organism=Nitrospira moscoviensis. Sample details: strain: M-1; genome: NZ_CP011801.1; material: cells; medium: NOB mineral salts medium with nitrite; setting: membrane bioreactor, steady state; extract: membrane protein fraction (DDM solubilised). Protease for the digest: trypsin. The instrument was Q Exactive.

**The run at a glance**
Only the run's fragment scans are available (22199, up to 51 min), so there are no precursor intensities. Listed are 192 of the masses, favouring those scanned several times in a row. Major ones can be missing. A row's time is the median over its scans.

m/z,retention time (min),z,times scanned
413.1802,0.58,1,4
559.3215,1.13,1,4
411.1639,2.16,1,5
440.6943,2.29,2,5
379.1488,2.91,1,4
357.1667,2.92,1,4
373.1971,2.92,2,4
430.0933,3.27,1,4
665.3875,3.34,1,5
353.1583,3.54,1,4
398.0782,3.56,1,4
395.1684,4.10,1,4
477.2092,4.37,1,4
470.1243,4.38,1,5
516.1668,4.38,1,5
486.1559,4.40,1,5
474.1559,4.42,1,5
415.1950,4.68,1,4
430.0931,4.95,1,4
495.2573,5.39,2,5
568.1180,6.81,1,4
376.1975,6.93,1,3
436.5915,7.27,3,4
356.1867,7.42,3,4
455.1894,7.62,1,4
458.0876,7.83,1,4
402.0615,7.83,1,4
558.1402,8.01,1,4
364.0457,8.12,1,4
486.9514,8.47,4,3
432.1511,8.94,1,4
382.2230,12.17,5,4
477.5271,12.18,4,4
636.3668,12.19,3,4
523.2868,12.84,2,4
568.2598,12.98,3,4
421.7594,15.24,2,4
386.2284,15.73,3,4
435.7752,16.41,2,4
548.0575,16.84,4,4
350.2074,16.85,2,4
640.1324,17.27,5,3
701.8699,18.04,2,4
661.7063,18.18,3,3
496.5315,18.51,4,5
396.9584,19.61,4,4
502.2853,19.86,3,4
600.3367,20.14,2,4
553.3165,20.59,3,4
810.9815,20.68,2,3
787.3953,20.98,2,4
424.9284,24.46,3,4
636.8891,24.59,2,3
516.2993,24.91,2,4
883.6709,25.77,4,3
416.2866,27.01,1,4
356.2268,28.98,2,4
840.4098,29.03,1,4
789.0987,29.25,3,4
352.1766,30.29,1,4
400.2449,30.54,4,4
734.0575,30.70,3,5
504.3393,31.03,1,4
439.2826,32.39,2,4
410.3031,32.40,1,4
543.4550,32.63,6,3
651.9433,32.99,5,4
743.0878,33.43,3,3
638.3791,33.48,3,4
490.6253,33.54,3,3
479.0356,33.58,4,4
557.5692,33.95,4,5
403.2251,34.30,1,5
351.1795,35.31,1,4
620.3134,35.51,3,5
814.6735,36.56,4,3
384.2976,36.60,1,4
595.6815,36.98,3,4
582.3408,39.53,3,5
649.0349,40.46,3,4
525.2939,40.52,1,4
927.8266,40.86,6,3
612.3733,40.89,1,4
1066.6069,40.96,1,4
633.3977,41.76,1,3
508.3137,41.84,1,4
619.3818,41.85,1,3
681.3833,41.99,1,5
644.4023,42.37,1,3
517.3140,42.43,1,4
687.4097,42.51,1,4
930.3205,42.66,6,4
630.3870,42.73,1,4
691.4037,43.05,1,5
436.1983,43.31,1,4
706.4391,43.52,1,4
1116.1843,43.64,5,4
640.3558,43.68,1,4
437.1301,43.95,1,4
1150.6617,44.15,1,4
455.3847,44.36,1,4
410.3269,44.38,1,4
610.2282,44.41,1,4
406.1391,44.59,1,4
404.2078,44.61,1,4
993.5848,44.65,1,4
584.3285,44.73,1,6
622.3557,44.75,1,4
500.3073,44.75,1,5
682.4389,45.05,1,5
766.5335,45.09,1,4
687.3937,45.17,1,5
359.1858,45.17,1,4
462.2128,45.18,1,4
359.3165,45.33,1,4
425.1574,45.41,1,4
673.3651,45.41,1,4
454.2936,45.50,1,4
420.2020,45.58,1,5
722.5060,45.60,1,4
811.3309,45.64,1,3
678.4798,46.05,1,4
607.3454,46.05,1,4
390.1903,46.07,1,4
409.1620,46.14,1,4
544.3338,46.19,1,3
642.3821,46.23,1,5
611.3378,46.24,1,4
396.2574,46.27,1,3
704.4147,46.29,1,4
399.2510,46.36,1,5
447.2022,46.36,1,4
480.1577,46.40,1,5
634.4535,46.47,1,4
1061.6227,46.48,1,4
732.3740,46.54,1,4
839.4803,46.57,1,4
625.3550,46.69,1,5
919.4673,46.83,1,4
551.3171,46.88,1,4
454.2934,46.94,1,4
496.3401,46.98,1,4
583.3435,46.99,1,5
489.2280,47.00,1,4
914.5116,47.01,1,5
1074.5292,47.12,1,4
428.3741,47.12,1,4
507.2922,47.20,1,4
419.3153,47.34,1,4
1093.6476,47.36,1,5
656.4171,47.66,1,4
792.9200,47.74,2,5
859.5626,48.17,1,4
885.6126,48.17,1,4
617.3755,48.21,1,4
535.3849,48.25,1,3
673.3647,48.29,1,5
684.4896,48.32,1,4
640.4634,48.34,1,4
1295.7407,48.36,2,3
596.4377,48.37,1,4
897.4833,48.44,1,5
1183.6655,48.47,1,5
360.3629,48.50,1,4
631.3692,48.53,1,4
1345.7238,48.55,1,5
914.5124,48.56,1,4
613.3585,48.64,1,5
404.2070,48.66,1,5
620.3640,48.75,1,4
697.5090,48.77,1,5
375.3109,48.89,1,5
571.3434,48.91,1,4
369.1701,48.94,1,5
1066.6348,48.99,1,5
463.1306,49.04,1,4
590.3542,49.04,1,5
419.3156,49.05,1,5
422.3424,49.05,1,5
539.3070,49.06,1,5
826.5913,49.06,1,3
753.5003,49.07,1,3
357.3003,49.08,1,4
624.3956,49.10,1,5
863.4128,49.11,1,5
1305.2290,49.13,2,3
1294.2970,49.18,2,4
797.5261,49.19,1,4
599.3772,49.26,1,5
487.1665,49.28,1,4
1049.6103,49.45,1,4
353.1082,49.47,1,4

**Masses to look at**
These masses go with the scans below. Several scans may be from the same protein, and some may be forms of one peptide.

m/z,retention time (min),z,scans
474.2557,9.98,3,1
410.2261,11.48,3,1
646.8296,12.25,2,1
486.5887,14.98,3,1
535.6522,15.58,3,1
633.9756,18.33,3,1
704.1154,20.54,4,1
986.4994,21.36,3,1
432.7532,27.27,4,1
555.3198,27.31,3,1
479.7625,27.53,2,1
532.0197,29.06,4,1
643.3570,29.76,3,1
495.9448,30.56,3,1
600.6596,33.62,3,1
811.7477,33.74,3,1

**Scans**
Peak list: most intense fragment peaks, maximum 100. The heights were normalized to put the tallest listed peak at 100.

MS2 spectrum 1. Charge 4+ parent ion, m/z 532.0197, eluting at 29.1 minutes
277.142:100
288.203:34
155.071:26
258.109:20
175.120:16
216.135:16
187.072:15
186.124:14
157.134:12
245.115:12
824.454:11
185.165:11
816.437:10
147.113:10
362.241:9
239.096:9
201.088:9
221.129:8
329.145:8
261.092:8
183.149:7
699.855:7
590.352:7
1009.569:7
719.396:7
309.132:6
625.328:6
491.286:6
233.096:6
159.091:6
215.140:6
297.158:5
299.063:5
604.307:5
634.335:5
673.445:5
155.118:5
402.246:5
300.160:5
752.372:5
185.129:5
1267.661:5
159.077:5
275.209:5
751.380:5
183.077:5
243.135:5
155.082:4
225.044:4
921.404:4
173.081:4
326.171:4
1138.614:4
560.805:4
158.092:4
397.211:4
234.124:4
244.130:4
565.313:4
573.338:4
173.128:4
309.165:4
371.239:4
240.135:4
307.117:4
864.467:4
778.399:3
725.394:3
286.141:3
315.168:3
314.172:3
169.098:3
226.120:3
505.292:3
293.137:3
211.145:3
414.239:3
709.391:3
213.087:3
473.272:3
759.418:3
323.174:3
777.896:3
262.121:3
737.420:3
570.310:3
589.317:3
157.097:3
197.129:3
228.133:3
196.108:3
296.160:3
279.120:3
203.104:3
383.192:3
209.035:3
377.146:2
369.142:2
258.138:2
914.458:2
Peak annotations: 147.113 y1 +K, 275.209 y2 +K, 362.241 y3 +S, 491.286 y4 +E, 590.352 y5 +V, 737.420 y6 +F, 824.454 y7 +S, 1009.569 y9 +GK, 505.292 y9 2+, 1138.614 y10 +E, 1267.661 y11 +E, 634.335 y11 2+, 699.855 y12 2+ +M, 777.896 y14 2+ +GV, 258.109 b3 +AGE, 329.145 b4 +A, 473.272 y4-H2O, 560.805 y10-H2O 2+, 625.328 y11-H2O 2+, 778.399 y14 2+ isotope
Matches:
1. AGEALEGVMEEGKSFVESKK [confident, 99%]
Source protein: YtxH domain-containing protein (NITMOv2_3430, A0A0K2GGS7)

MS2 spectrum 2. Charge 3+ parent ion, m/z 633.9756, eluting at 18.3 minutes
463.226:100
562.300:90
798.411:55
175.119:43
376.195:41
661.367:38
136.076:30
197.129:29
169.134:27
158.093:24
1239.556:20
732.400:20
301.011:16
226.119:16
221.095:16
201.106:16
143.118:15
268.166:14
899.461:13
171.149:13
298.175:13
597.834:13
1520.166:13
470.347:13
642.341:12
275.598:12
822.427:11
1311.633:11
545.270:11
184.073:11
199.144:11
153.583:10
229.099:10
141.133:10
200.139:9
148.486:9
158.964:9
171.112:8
Peak annotations: 175.119 y1 +R, 376.195 y4 +GGS, 463.226 y5 +S, 562.300 y6 +V, 661.367 y7 +V, 732.400 y8 +A, 1239.556 b15, 158.093 y1-NH3, 545.270 y6-NH3, 143.118 internal-AV-CO, 171.112 internal-AV, 171.149 internal-VV-CO, 199.144 internal-VV
Matches:
1. GGGGGGFRGFSSGSAVVSGGSR [probable, 90%]
Source protein: Keratin, type II cytoskeletal 2 epidermal (KRT2, P35908, Homo sapiens) (or a close relative), a common contaminant

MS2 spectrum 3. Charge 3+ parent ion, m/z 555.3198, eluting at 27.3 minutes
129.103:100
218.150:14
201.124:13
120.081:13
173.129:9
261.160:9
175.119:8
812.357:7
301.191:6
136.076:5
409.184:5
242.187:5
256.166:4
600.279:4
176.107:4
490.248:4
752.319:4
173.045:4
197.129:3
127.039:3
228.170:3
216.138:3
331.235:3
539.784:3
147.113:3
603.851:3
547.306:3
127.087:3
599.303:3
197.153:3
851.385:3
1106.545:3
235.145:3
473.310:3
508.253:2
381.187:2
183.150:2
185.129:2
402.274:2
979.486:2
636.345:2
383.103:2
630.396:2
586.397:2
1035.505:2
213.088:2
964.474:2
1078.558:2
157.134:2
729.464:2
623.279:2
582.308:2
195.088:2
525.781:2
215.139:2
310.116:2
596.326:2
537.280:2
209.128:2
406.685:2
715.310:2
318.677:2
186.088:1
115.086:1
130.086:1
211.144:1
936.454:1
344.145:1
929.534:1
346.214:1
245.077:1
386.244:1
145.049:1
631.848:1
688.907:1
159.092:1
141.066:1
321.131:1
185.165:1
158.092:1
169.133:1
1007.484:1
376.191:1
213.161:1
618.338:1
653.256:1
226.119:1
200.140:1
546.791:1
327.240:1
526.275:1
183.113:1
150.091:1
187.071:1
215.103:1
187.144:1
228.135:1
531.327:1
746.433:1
Peak annotations: 218.150 y2 +KA, 331.235 y3 +L, 402.274 y4 +A, 473.310 y5 +A, 586.397 y6 +L, 929.534 y9 +DEV, 228.170 b2 +VK, 327.240 b3 +V, 636.345 b6 +DGH, 318.677 b6 2+, 979.486 b9 +VDE, 490.248 b9 2+, 1078.558 b10 +V, 539.784 b10 2+, 596.326 b11 2+ +L, 631.848 b12 2+ +A, 200.140 y2-H2O, 201.124 y2-NH3, 211.144 b2-NH3, 618.338 b6-H2O
Matches:
1. VKVDGHVDEVLAALKA [confident, 99%]
Source protein: thioredoxin-dependent peroxiredoxin (bcp, A0A0K2GAH9)

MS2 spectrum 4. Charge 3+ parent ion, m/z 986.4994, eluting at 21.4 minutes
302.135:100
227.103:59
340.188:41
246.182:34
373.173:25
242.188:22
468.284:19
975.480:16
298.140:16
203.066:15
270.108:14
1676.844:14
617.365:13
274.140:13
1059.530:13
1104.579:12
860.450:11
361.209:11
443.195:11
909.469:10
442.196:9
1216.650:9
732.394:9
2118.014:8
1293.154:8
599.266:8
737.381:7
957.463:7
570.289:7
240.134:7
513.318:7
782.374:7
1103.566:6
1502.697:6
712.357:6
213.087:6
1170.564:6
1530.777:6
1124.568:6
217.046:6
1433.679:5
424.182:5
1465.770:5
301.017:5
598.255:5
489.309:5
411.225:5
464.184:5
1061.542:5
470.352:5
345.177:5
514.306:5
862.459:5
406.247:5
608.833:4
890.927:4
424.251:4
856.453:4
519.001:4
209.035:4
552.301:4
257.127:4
Peak annotations: 246.182 y2 +VK, 361.209 y3 +D, 489.309 y4 +K, 617.365 y5 +Q, 732.394 y6 +D, 860.450 y7 +Q, 975.480 y8 +D, 1103.566 y9 +K, 1216.650 y10 +L, 608.833 y10 2+, 1676.844 y14, 2118.014 y19, 1059.530 y19 2+, 1293.154 y23 2+, 203.066 b2 +SD, 302.135 b3 +V, 373.173 b4 +A, 599.266 b6 +PE, 712.357 b7 +I, 957.463 y8-H2O, 274.140 a3, 345.177 a4, 213.087 internal-PD, 227.103 internal-PE, 242.188 internal-IK, 270.108 internal-PGD, 298.140 internal-APE, 340.188 internal-PEI, 411.225 internal-APEI, 442.196 internal-PGDTA, 468.284 internal-PEIK
Matches:
1. SDVAPEIKPGDTAPDFTLKDQDQKDVK [confident, 99%]
Source protein: Peroxiredoxin (bcp2, A0A0K2GIB3)

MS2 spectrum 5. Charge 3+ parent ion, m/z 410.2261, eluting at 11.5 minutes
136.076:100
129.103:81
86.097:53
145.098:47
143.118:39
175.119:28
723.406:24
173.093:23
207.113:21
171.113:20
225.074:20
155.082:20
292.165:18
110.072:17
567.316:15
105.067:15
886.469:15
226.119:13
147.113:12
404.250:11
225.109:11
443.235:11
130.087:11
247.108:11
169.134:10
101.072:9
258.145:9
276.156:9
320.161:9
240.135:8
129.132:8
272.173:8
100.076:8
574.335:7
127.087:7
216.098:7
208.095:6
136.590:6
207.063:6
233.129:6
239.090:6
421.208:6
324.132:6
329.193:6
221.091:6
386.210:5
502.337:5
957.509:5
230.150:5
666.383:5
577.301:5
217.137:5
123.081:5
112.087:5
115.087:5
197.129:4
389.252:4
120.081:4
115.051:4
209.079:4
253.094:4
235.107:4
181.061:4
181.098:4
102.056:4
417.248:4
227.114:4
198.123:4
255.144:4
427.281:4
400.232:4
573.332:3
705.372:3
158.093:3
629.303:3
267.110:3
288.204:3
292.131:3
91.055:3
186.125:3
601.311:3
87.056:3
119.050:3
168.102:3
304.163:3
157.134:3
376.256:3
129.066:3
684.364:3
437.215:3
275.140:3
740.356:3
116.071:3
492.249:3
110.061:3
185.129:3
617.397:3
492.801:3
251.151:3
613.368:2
Peak annotations: 147.113 y1 +K, 276.156 y2 +E, 404.250 y3 +K, 567.316 y4 +Y, 666.383 y5 +V, 723.406 y6 +G, 886.469 y7 +Y, 957.509 y8 +A, 171.113 b2 +VA, 129.103 y1-H2O, 130.087 y1-NH3, 258.145 y2-H2O, 143.118 a2, 292.131 internal-AYG, 320.161 internal-YGV, 421.208 internal-YKE, 102.056 Imm-E, 136.076 Imm-Y
Matches:
1. VATAYGVYKEK [confident, 99%]
Source protein: thioredoxin-dependent peroxiredoxin (bcp, A0A0K2GAH9)

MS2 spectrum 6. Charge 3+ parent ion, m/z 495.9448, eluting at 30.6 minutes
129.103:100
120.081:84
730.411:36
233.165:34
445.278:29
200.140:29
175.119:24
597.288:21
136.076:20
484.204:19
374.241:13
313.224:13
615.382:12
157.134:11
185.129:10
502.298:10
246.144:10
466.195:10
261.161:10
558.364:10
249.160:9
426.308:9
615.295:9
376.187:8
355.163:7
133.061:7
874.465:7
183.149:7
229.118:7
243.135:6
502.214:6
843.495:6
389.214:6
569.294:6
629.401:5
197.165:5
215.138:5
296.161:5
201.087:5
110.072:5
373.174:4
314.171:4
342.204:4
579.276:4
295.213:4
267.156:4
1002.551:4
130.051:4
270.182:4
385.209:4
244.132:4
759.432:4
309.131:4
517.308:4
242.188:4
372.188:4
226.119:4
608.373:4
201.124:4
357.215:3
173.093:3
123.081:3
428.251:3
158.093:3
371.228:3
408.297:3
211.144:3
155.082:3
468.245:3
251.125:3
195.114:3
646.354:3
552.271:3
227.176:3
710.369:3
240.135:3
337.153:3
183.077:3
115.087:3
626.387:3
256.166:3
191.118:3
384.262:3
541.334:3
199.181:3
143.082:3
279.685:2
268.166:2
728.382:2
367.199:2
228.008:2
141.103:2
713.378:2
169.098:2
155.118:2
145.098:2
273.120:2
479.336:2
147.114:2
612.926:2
Peak annotations: 133.061 y1 +N, 246.144 y2 +L, 374.241 y3 +K, 445.278 y4 +A, 558.364 y5 +L, 279.685 y5 2+, 629.401 y6 +A, 373.174 b3 +EDK, 502.214 b4 +E, 615.295 b5 +I, 728.382 b6 +L, 229.118 y2-NH3, 357.215 y3-NH3, 428.251 y4-NH3, 541.334 y5-NH3, 355.163 b3-H2O, 484.204 b4-H2O, 597.288 b5-H2O, 710.369 b6-H2O
Matches:
1. EDKEILEALAKLN [confident, 99%]
Source protein: Peroxiredoxin (bcp2, A0A0K2GIB3)
Probable co-eluting peptide: FLDLLVDR (2+, m/z 495.79): 175.119 y1, 261.161 b2, 376.187 b3, 389.214 y3, 502.298 y4, 615.382 y5, 730.411 y6, 843.495 y7

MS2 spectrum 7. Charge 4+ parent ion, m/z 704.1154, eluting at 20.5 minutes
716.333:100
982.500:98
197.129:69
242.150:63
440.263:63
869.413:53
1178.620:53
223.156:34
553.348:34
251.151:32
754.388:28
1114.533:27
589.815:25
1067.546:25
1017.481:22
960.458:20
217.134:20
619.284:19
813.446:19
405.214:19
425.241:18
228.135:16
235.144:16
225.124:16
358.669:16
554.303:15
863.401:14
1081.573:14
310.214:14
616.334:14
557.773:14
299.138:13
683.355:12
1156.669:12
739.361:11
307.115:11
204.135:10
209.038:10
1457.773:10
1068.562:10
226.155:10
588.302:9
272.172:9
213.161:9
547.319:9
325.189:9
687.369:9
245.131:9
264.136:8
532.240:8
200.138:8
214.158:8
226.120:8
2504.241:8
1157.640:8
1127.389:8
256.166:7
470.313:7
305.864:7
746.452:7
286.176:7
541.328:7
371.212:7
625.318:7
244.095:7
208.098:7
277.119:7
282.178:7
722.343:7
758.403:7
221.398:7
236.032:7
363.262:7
Peak annotations: 619.284 y5, 716.333 y6 +P, 358.669 y6 2+, 863.401 y7 +F, 960.458 y8 +P, 1017.481 y9 +G, 1114.533 y10 +P, 557.773 y10 2+, 242.150 b2 +IQ, 405.214 b3 +Y, 225.124 b2-NH3, 214.158 a2, 226.120 internal-PAG, 299.138 internal-PSN
Matches:
1. IQYVKPAGRDVLKDDPGPFPSNNER via the M+1 peak [probable, 90%]
Source protein: Uncharacterized protein (NITMOv2_1890, A0A0K2GBI1)

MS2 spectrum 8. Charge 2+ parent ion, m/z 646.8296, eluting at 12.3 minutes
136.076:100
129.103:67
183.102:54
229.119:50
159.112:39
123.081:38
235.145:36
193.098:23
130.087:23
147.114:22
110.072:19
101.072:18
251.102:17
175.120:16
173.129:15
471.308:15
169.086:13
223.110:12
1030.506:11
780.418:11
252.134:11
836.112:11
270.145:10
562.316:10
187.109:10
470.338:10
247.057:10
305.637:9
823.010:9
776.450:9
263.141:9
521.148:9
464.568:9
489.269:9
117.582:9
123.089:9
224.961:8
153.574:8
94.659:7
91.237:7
Peak annotations: 147.114 y1 +K, 489.269 y4 +NEV, 780.418 y6 +YK, 1030.506 y8 +SY, 263.141 b2 +VY, 129.103 y1-H2O, 130.087 y1-NH3, 235.145 a2, 136.076 Imm-Y
Matches:
1. VYSYYKNEVK [probable, 90%]
Source protein: Uncharacterized protein (NITMOv2_1890, A0A0K2GBI1)

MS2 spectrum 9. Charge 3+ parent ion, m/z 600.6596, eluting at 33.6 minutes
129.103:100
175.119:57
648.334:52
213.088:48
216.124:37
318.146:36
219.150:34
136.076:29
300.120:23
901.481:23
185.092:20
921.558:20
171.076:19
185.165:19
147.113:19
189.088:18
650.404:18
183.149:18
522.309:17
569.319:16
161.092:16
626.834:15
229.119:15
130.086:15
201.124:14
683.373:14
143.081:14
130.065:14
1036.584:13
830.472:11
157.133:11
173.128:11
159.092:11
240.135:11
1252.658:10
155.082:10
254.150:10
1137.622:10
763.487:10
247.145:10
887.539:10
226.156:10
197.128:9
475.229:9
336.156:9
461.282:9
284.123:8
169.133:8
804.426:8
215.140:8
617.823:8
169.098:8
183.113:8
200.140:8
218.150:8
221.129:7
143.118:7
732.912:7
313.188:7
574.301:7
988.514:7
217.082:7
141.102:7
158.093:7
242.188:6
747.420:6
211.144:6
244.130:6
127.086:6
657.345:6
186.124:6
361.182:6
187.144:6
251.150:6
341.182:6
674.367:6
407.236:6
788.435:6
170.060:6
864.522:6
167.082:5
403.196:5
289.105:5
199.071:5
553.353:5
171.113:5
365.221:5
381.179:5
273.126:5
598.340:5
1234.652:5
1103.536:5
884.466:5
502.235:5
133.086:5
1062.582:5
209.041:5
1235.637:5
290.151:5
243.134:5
Peak annotations: 175.119 y1 +R, 522.309 y4 +SIF, 650.404 y5 +K, 763.487 y6 +L, 921.558 y8 +GT, 461.282 y8 2+, 1036.584 y9 +D, 1137.622 y10 +T, 569.319 y10 2+, 1252.658 y11 +D, 626.834 y11 2+, 683.373 y12 2+ +I, 732.912 y13 2+ +V, 189.088 b2 +ST, 336.156 b3 +F, 158.093 y1-NH3, 1234.652 y11-H2O, 1235.637 y11-NH3, 617.823 y11-H2O 2+, 674.367 y12-H2O 2+, 171.076 b2-H2O, 318.146 b3-H2O, 804.426 b15-H2O 2+, 161.092 a2
Matches:
1. STFVIDTDGTLKSIFR [confident, 99%]
Source protein: thioredoxin-dependent peroxiredoxin (bcp, A0A0K2GAH9)

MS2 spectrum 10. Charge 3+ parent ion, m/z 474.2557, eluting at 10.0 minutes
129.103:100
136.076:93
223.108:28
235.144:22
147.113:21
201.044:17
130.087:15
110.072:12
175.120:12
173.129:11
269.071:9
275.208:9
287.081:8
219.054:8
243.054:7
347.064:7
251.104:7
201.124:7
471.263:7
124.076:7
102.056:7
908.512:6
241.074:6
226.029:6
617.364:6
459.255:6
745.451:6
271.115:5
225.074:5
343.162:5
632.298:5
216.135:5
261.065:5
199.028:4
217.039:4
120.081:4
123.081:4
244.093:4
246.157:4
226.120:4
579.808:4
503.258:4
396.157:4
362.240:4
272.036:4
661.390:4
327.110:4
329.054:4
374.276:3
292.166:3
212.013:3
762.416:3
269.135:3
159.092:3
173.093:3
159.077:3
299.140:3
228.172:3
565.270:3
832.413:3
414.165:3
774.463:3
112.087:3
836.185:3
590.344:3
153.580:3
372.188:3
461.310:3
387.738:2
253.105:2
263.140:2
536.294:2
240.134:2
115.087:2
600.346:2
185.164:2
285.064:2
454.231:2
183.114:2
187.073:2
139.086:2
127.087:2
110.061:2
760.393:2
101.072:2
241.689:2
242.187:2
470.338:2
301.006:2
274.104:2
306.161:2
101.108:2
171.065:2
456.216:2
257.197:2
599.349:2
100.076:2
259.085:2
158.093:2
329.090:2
Against scan 8, the neutral mass is about 128.10 Da heavier. Shared peaks include that scan's b2 and y1. Moved by the same mass: that scan's y4 to 617.364 (y5 here), y6 to 908.512 (y7 here).
Peak annotations: 147.113 y1 +K, 275.208 y2 +K, 374.276 y3 +V, 617.364 y5 +NE, 745.451 y6 +K, 908.512 y7 +Y, 536.294 y8 2+ +Y, 579.808 y9 2+ +S, 263.140 b2 +VY, 129.103 y1-H2O, 130.087 y1-NH3, 257.197 y2-H2O, 599.349 y5-H2O, 600.346 y5-NH3, 565.270 b9-NH3 2+, 235.144 a2, 343.162 internal-NEV, 372.188 internal-KNE, 396.157 internal-YSY-H2O, 414.165 internal-YSY, 101.108 Imm-K, 102.056 Imm-E, 136.076 Imm-Y
Matches:
1. VYSYYKNEVKK [confident, 99%]
Source protein: Uncharacterized protein (NITMOv2_1890, A0A0K2GBI1)

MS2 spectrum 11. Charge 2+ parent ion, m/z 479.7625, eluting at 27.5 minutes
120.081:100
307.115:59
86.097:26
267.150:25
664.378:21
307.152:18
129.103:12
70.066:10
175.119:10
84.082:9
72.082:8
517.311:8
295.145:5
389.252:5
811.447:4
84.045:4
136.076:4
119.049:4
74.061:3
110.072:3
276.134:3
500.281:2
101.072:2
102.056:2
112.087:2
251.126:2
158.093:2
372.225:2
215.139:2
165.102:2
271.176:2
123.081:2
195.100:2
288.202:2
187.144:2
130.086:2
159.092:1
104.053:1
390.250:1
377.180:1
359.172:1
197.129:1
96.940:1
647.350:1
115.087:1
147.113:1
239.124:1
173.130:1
Peak annotations: 175.119 y1 +R, 288.202 y2 +L, 389.252 y3 +T, 517.311 y4 +Q, 664.378 y5 +F, 811.447 y6 +F, 295.145 b2 +FF, 158.093 y1-NH3, 271.176 y2-NH3, 372.225 y3-NH3, 500.281 y4-NH3, 647.350 y5-NH3, 267.150 a2, 187.144 internal-TL-CO, 197.129 internal-TL-H2O, 215.139 internal-TL, 276.134 internal-FQ, 359.172 internal-FQT-H2O, 377.180 internal-FQT, 74.061 Imm-T, 84.045 Imm-Q-NH3, 86.097 Imm-L/I, 101.072 Imm-Q, 112.087 Imm-R-NH3, 120.081 Imm-F
Matches:
1. FFFQTLR [confident, 99%]
Source protein: TIGR00266 family protein (NITMOv2_4561, A0A0K2GJ25)

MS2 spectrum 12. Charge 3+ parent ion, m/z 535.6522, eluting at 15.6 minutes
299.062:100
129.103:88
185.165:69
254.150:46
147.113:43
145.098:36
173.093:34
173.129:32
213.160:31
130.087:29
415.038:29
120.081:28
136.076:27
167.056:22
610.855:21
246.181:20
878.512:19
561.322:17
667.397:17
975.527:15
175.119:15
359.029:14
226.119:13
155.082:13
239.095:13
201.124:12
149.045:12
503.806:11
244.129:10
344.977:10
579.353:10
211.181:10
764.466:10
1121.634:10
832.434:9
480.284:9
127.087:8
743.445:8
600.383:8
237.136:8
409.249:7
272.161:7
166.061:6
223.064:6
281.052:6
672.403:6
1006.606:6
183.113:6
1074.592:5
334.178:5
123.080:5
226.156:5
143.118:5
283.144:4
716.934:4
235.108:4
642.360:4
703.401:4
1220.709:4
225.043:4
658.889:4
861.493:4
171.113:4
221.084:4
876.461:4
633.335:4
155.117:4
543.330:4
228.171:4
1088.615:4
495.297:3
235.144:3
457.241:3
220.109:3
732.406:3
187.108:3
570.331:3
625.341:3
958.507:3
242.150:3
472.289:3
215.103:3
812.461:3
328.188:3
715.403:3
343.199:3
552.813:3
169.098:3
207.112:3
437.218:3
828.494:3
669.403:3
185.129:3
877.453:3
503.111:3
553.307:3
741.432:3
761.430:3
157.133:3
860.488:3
Peak annotations: 147.113 y1 +K, 246.181 y2 +V, 409.249 y3 +Y, 480.284 y4 +A, 579.353 y5 +V, 764.466 y7 +GK, 878.512 y8 +N, 1006.606 y9 +K, 503.806 y9 2+, 1121.634 y10 +D, 561.322 y10 2+, 1220.709 y11 +V, 610.855 y11 2+, 667.397 y12 2+ +I, 716.934 y13 2+ +V, 173.093 b2 +AT, 272.161 b3 +V, 129.103 y1-H2O, 130.087 y1-NH3, 228.171 y2-H2O, 861.493 y8-NH3, 495.297 y9-NH3 2+, 552.813 y10-NH3 2+, 658.889 y12-NH3 2+, 155.082 b2-H2O, 254.150 b3-H2O, 145.098 a2, 328.188 internal-IVD, 334.178 internal-VAY, 343.199 internal-VDK, 457.241 internal-VDKN, 136.076 Imm-Y
Matches:
1. ATVIVDKNGKVAYVK [confident, 99%]
Source protein: Peroxiredoxin (bcp2, A0A0K2GIB3)

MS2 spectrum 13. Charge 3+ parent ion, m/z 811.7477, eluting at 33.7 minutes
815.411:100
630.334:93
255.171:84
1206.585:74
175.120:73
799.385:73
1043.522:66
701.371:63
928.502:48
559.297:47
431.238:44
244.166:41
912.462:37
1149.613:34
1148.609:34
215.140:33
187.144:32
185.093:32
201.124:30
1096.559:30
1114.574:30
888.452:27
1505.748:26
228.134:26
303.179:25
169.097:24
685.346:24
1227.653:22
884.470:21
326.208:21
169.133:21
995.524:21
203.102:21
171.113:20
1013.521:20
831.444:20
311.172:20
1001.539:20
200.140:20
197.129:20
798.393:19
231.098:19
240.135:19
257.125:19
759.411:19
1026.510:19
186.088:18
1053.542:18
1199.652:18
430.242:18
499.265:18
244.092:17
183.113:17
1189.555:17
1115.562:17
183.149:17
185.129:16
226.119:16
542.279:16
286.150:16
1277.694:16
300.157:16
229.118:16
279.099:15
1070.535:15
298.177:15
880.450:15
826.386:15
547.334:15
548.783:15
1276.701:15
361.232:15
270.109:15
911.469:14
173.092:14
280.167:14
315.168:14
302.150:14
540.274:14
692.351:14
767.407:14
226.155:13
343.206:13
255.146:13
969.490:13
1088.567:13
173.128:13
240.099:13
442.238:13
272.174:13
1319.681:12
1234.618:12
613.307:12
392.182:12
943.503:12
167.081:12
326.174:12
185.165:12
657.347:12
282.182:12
Peak annotations: 175.120 y1 +R, 303.179 y2 +Q, 431.238 y3 +Q, 559.297 y4 +Q, 630.334 y5 +A, 701.371 y6 +A, 815.411 y7 +N, 928.502 y8 +L, 1043.522 y9 +D, 1206.585 y10 +Y, 1319.681 y11 +L, 442.238 b4, 499.265 b5 +G, 685.346 b6 +W, 799.385 b7 +N, 912.462 b8 +L, 1013.521 b9 +T, 1114.574 b10 +T, 1227.653 b11 +L, 1505.748 b13 +YD, 286.150 y2-NH3, 613.307 y5-NH3, 798.393 y7-NH3, 911.469 y8-NH3, 1026.510 y9-NH3, 1189.555 y10-NH3, 995.524 b9-H2O, 1096.559 b10-H2O, 548.783 b10-H2O 2+, 657.347 a6, 1199.652 a11, 171.113 internal-IG, 185.093 internal-TT-H2O, 186.088 internal-NA, 187.144 internal-LT-CO, 197.129 internal-LT-H2O, 200.140 internal-NL-CO, 201.124 internal-DI-CO, 203.102 internal-TT, 215.140 internal-LT, 228.134 internal-NL, 229.118 internal-DI, 257.125 internal-QQ, 279.099 internal-YD, 392.182 internal-LYD
Matches:
1. GRDIGWNLTTLYDLNAAQQQR [confident, 99%]
Source protein: Uncharacterized protein (NITMOv2_1890, A0A0K2GBI1)

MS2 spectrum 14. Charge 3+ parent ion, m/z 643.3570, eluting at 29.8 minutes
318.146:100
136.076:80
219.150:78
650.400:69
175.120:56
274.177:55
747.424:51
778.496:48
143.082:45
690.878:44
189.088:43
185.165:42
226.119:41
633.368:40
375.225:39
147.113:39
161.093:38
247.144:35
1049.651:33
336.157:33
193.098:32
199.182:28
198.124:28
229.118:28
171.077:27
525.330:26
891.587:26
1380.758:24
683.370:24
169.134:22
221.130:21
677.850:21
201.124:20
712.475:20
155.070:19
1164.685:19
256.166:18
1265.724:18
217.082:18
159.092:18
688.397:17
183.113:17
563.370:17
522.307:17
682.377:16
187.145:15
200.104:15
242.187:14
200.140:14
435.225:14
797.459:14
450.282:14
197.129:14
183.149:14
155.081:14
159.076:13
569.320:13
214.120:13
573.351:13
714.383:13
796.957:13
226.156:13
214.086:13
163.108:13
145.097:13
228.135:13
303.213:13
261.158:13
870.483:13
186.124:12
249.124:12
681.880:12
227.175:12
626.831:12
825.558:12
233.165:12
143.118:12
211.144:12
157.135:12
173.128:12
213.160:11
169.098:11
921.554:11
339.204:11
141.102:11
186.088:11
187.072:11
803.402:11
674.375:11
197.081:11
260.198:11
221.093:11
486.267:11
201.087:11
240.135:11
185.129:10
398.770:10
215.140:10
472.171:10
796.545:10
Against scan 9, this peptide measures about 128.09 Da heavier. Recurring here: scan 9's b2 and b3. Moved by the same mass: that scan's y1 to 303.213 (y2 here), y4 to 650.400 (y5 here), y5 to 778.496 (y6 here), y6 to 891.587 (y7 here), y8 to 1049.651 (y9 here).
Peak annotations: 147.113 y1 +K, 303.213 y2 +R, 450.282 y3 +F, 563.370 y4 +I, 650.400 y5 +S, 778.496 y6 +K, 891.587 y7 +L, 1049.651 y9 +GT, 525.330 y9 2+, 1164.685 y10 +D, 1265.724 y11 +T, 633.368 y11 2+, 1380.758 y12 +D, 690.878 y12 2+, 747.424 y13 2+ +I, 796.957 y14 2+ +V, 870.483 y15 2+ +F, 189.088 b2 +ST, 336.157 b3 +F, 435.225 b4 +V, 681.880 y12-H2O 2+, 682.377 y12-NH3 2+, 171.077 b2-H2O, 318.146 b3-H2O, 161.093 a2, 797.459 y14 2+ isotope
Matches:
1. STFVIDTDGTLKSIFRK [confident, 99%]
Source protein: thioredoxin-dependent peroxiredoxin (bcp, A0A0K2GAH9)

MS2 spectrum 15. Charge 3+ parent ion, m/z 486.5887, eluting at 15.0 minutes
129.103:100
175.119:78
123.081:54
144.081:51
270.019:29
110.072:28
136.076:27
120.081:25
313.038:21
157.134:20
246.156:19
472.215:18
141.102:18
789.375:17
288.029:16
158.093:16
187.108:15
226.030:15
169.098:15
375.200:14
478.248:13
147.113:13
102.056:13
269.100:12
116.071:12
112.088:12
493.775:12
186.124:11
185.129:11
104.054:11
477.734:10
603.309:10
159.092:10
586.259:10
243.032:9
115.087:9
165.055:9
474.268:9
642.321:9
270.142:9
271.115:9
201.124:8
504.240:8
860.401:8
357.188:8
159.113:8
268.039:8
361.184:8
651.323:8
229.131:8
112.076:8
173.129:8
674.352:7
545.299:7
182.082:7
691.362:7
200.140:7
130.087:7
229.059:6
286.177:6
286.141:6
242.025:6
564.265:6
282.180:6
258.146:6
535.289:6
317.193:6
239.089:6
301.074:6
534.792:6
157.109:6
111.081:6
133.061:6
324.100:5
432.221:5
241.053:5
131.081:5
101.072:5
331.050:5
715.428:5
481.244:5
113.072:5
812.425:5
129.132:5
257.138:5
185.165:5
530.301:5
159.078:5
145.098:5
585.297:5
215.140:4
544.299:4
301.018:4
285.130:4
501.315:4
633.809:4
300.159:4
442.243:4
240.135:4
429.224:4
Peak annotations: 175.119 y1 +R, 361.184 y3 +AD, 474.268 y4 +L, 603.309 y5 +E, 493.775 y8 2+ +NLR, 651.323 y11 2+ +AED, 357.188 b3 +RAE, 472.215 b4 +D, 586.259 b5 +N, 642.321 b11 2+, 157.109 y1-H2O, 158.093 y1-NH3, 585.297 y5-H2O, 633.809 b11-NH3 2+, 102.056 Imm-E, 112.088 Imm-R-NH3
Matches:
1. RAEDNLRELADR [confident, 99%]
Source protein: YtxH domain-containing protein (NITMOv2_3430, A0A0K2GGS7)

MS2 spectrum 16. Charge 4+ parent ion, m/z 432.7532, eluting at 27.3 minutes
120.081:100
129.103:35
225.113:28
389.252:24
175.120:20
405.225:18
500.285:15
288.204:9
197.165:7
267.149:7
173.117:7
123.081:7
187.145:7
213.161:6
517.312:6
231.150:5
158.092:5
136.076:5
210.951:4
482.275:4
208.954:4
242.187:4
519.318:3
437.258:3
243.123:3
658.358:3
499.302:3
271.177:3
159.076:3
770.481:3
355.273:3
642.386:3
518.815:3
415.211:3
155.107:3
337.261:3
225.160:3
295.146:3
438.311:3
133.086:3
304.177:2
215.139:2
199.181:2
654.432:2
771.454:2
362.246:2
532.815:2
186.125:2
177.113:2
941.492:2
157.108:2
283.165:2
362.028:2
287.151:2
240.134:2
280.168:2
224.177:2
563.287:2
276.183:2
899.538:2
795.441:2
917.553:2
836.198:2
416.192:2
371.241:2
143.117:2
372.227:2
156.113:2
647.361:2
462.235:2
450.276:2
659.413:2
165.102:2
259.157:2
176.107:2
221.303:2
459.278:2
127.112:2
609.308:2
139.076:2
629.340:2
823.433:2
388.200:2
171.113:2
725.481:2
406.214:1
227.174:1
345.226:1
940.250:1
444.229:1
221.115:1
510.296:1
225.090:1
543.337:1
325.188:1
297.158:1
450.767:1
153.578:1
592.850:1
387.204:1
Compared with scan 11, this peptide measures about 769.47 Da heavier. The peaks in common include that scan's y1, y2, y3 and y4.
Peak annotations: 175.120 y1 +R, 288.204 y2 +L, 389.252 y3 +T, 517.312 y4 +Q, 259.157 y4 2+, 242.187 b2 +KL, 355.273 b3 +L, 642.386 b6 +TGE, 770.481 b7 +K, 917.553 b8 +F, 459.278 b8 2+, 532.815 b9 2+ +F, 157.108 y1-H2O, 158.092 y1-NH3, 271.177 y2-NH3, 371.241 y3-H2O, 372.227 y3-NH3, 186.125 y3-H2O 2+, 499.302 y4-H2O, 500.285 y4-NH3, 647.361 y5-NH3, 941.492 y7-NH3, 224.177 b2-H2O, 225.160 b2-NH3, 337.261 b3-H2O, 438.311 b4-H2O, 899.538 b8-H2O, 450.276 b8-H2O 2+, 450.767 b8-NH3 2+, 159.076 internal-TG, 187.145 internal-LT-CO, 199.181 internal-LL-CO, 215.139 internal-LT, 227.174 internal-LL, 267.149 internal-FF-CO, 295.146 internal-FF, 462.235 internal-GEKF, 120.081 Imm-F
Matches:
1. KLLTGEKFFFQTLR [confident, 99%]
Source protein: TIGR00266 family protein (NITMOv2_4561, A0A0K2GJ25)

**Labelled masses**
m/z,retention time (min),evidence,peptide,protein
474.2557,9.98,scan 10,VYSYYKNEVKK,Uncharacterized protein (A0A0K2GBI1)
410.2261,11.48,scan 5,VATAYGVYKEK,bcp
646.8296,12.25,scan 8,VYSYYKNEVK,Uncharacterized protein (A0A0K2GBI1)
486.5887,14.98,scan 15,RAEDNLRELADR,YtxH domain-containing protein (A0A0K2GGS7)
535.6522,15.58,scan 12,ATVIVDKNGKVAYVK,bcp2
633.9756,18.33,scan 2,GGGGGGFRGFSSGSAVVSGGSR,"KRT2 of Homo sapiens (or a close relative), a contaminant"
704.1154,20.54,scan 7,IQYVKPAGRDVLKDDPGPFPSNNER via the M+1 peak,Uncharacterized protein (A0A0K2GBI1)
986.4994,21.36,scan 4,SDVAPEIKPGDTAPDFTLKDQDQKDVK,bcp2
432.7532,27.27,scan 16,KLLTGEKFFFQTLR,TIGR00266 family protein (A0A0K2GJ25)
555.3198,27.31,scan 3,VKVDGHVDEVLAALKA,bcp
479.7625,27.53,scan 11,FFFQTLR,TIGR00266 family protein (A0A0K2GJ25)
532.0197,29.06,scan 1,AGEALEGVMEEGKSFVESKK,YtxH domain-containing protein (A0A0K2GGS7)
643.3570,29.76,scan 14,STFVIDTDGTLKSIFRK,bcp
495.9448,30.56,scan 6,EDKEILEALAKLN,bcp2
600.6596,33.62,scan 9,STFVIDTDGTLKSIFR,bcp
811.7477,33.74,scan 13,GRDIGWNLTTLYDLNAAQQQR,Uncharacterized protein (A0A0K2GBI1)

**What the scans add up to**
- Scans 1 and 15: 2 peptides of YtxH domain-containing protein (NITMOv2_3430, A0A0K2GGS7). These scans cover residues 53-84 of its 111 residues.
- Scans 3, 5, 9 and 14: 4 peptides of thioredoxin-dependent peroxiredoxin (bcp, A0A0K2GAH9). These scans cover residues 100-110 and 123-155 of its 155 residues.
- Scans 4, 6 and 12: 3 peptides of Peroxiredoxin (bcp2, A0A0K2GIB3). These scans cover residues 2-28, 121-135 and 144-156 of its 156 residues.
- Scans 7, 8, 10 and 13: 4 peptides of Uncharacterized protein (NITMOv2_1890, A0A0K2GBI1). These scans cover residues 97-121 and 162-193 of its 203 residues.
- Scans 11 and 16: 2 peptides of TIGR00266 family protein (NITMOv2_4561, A0A0K2GJ25). These scans cover residues 55-68 of its 227 residues.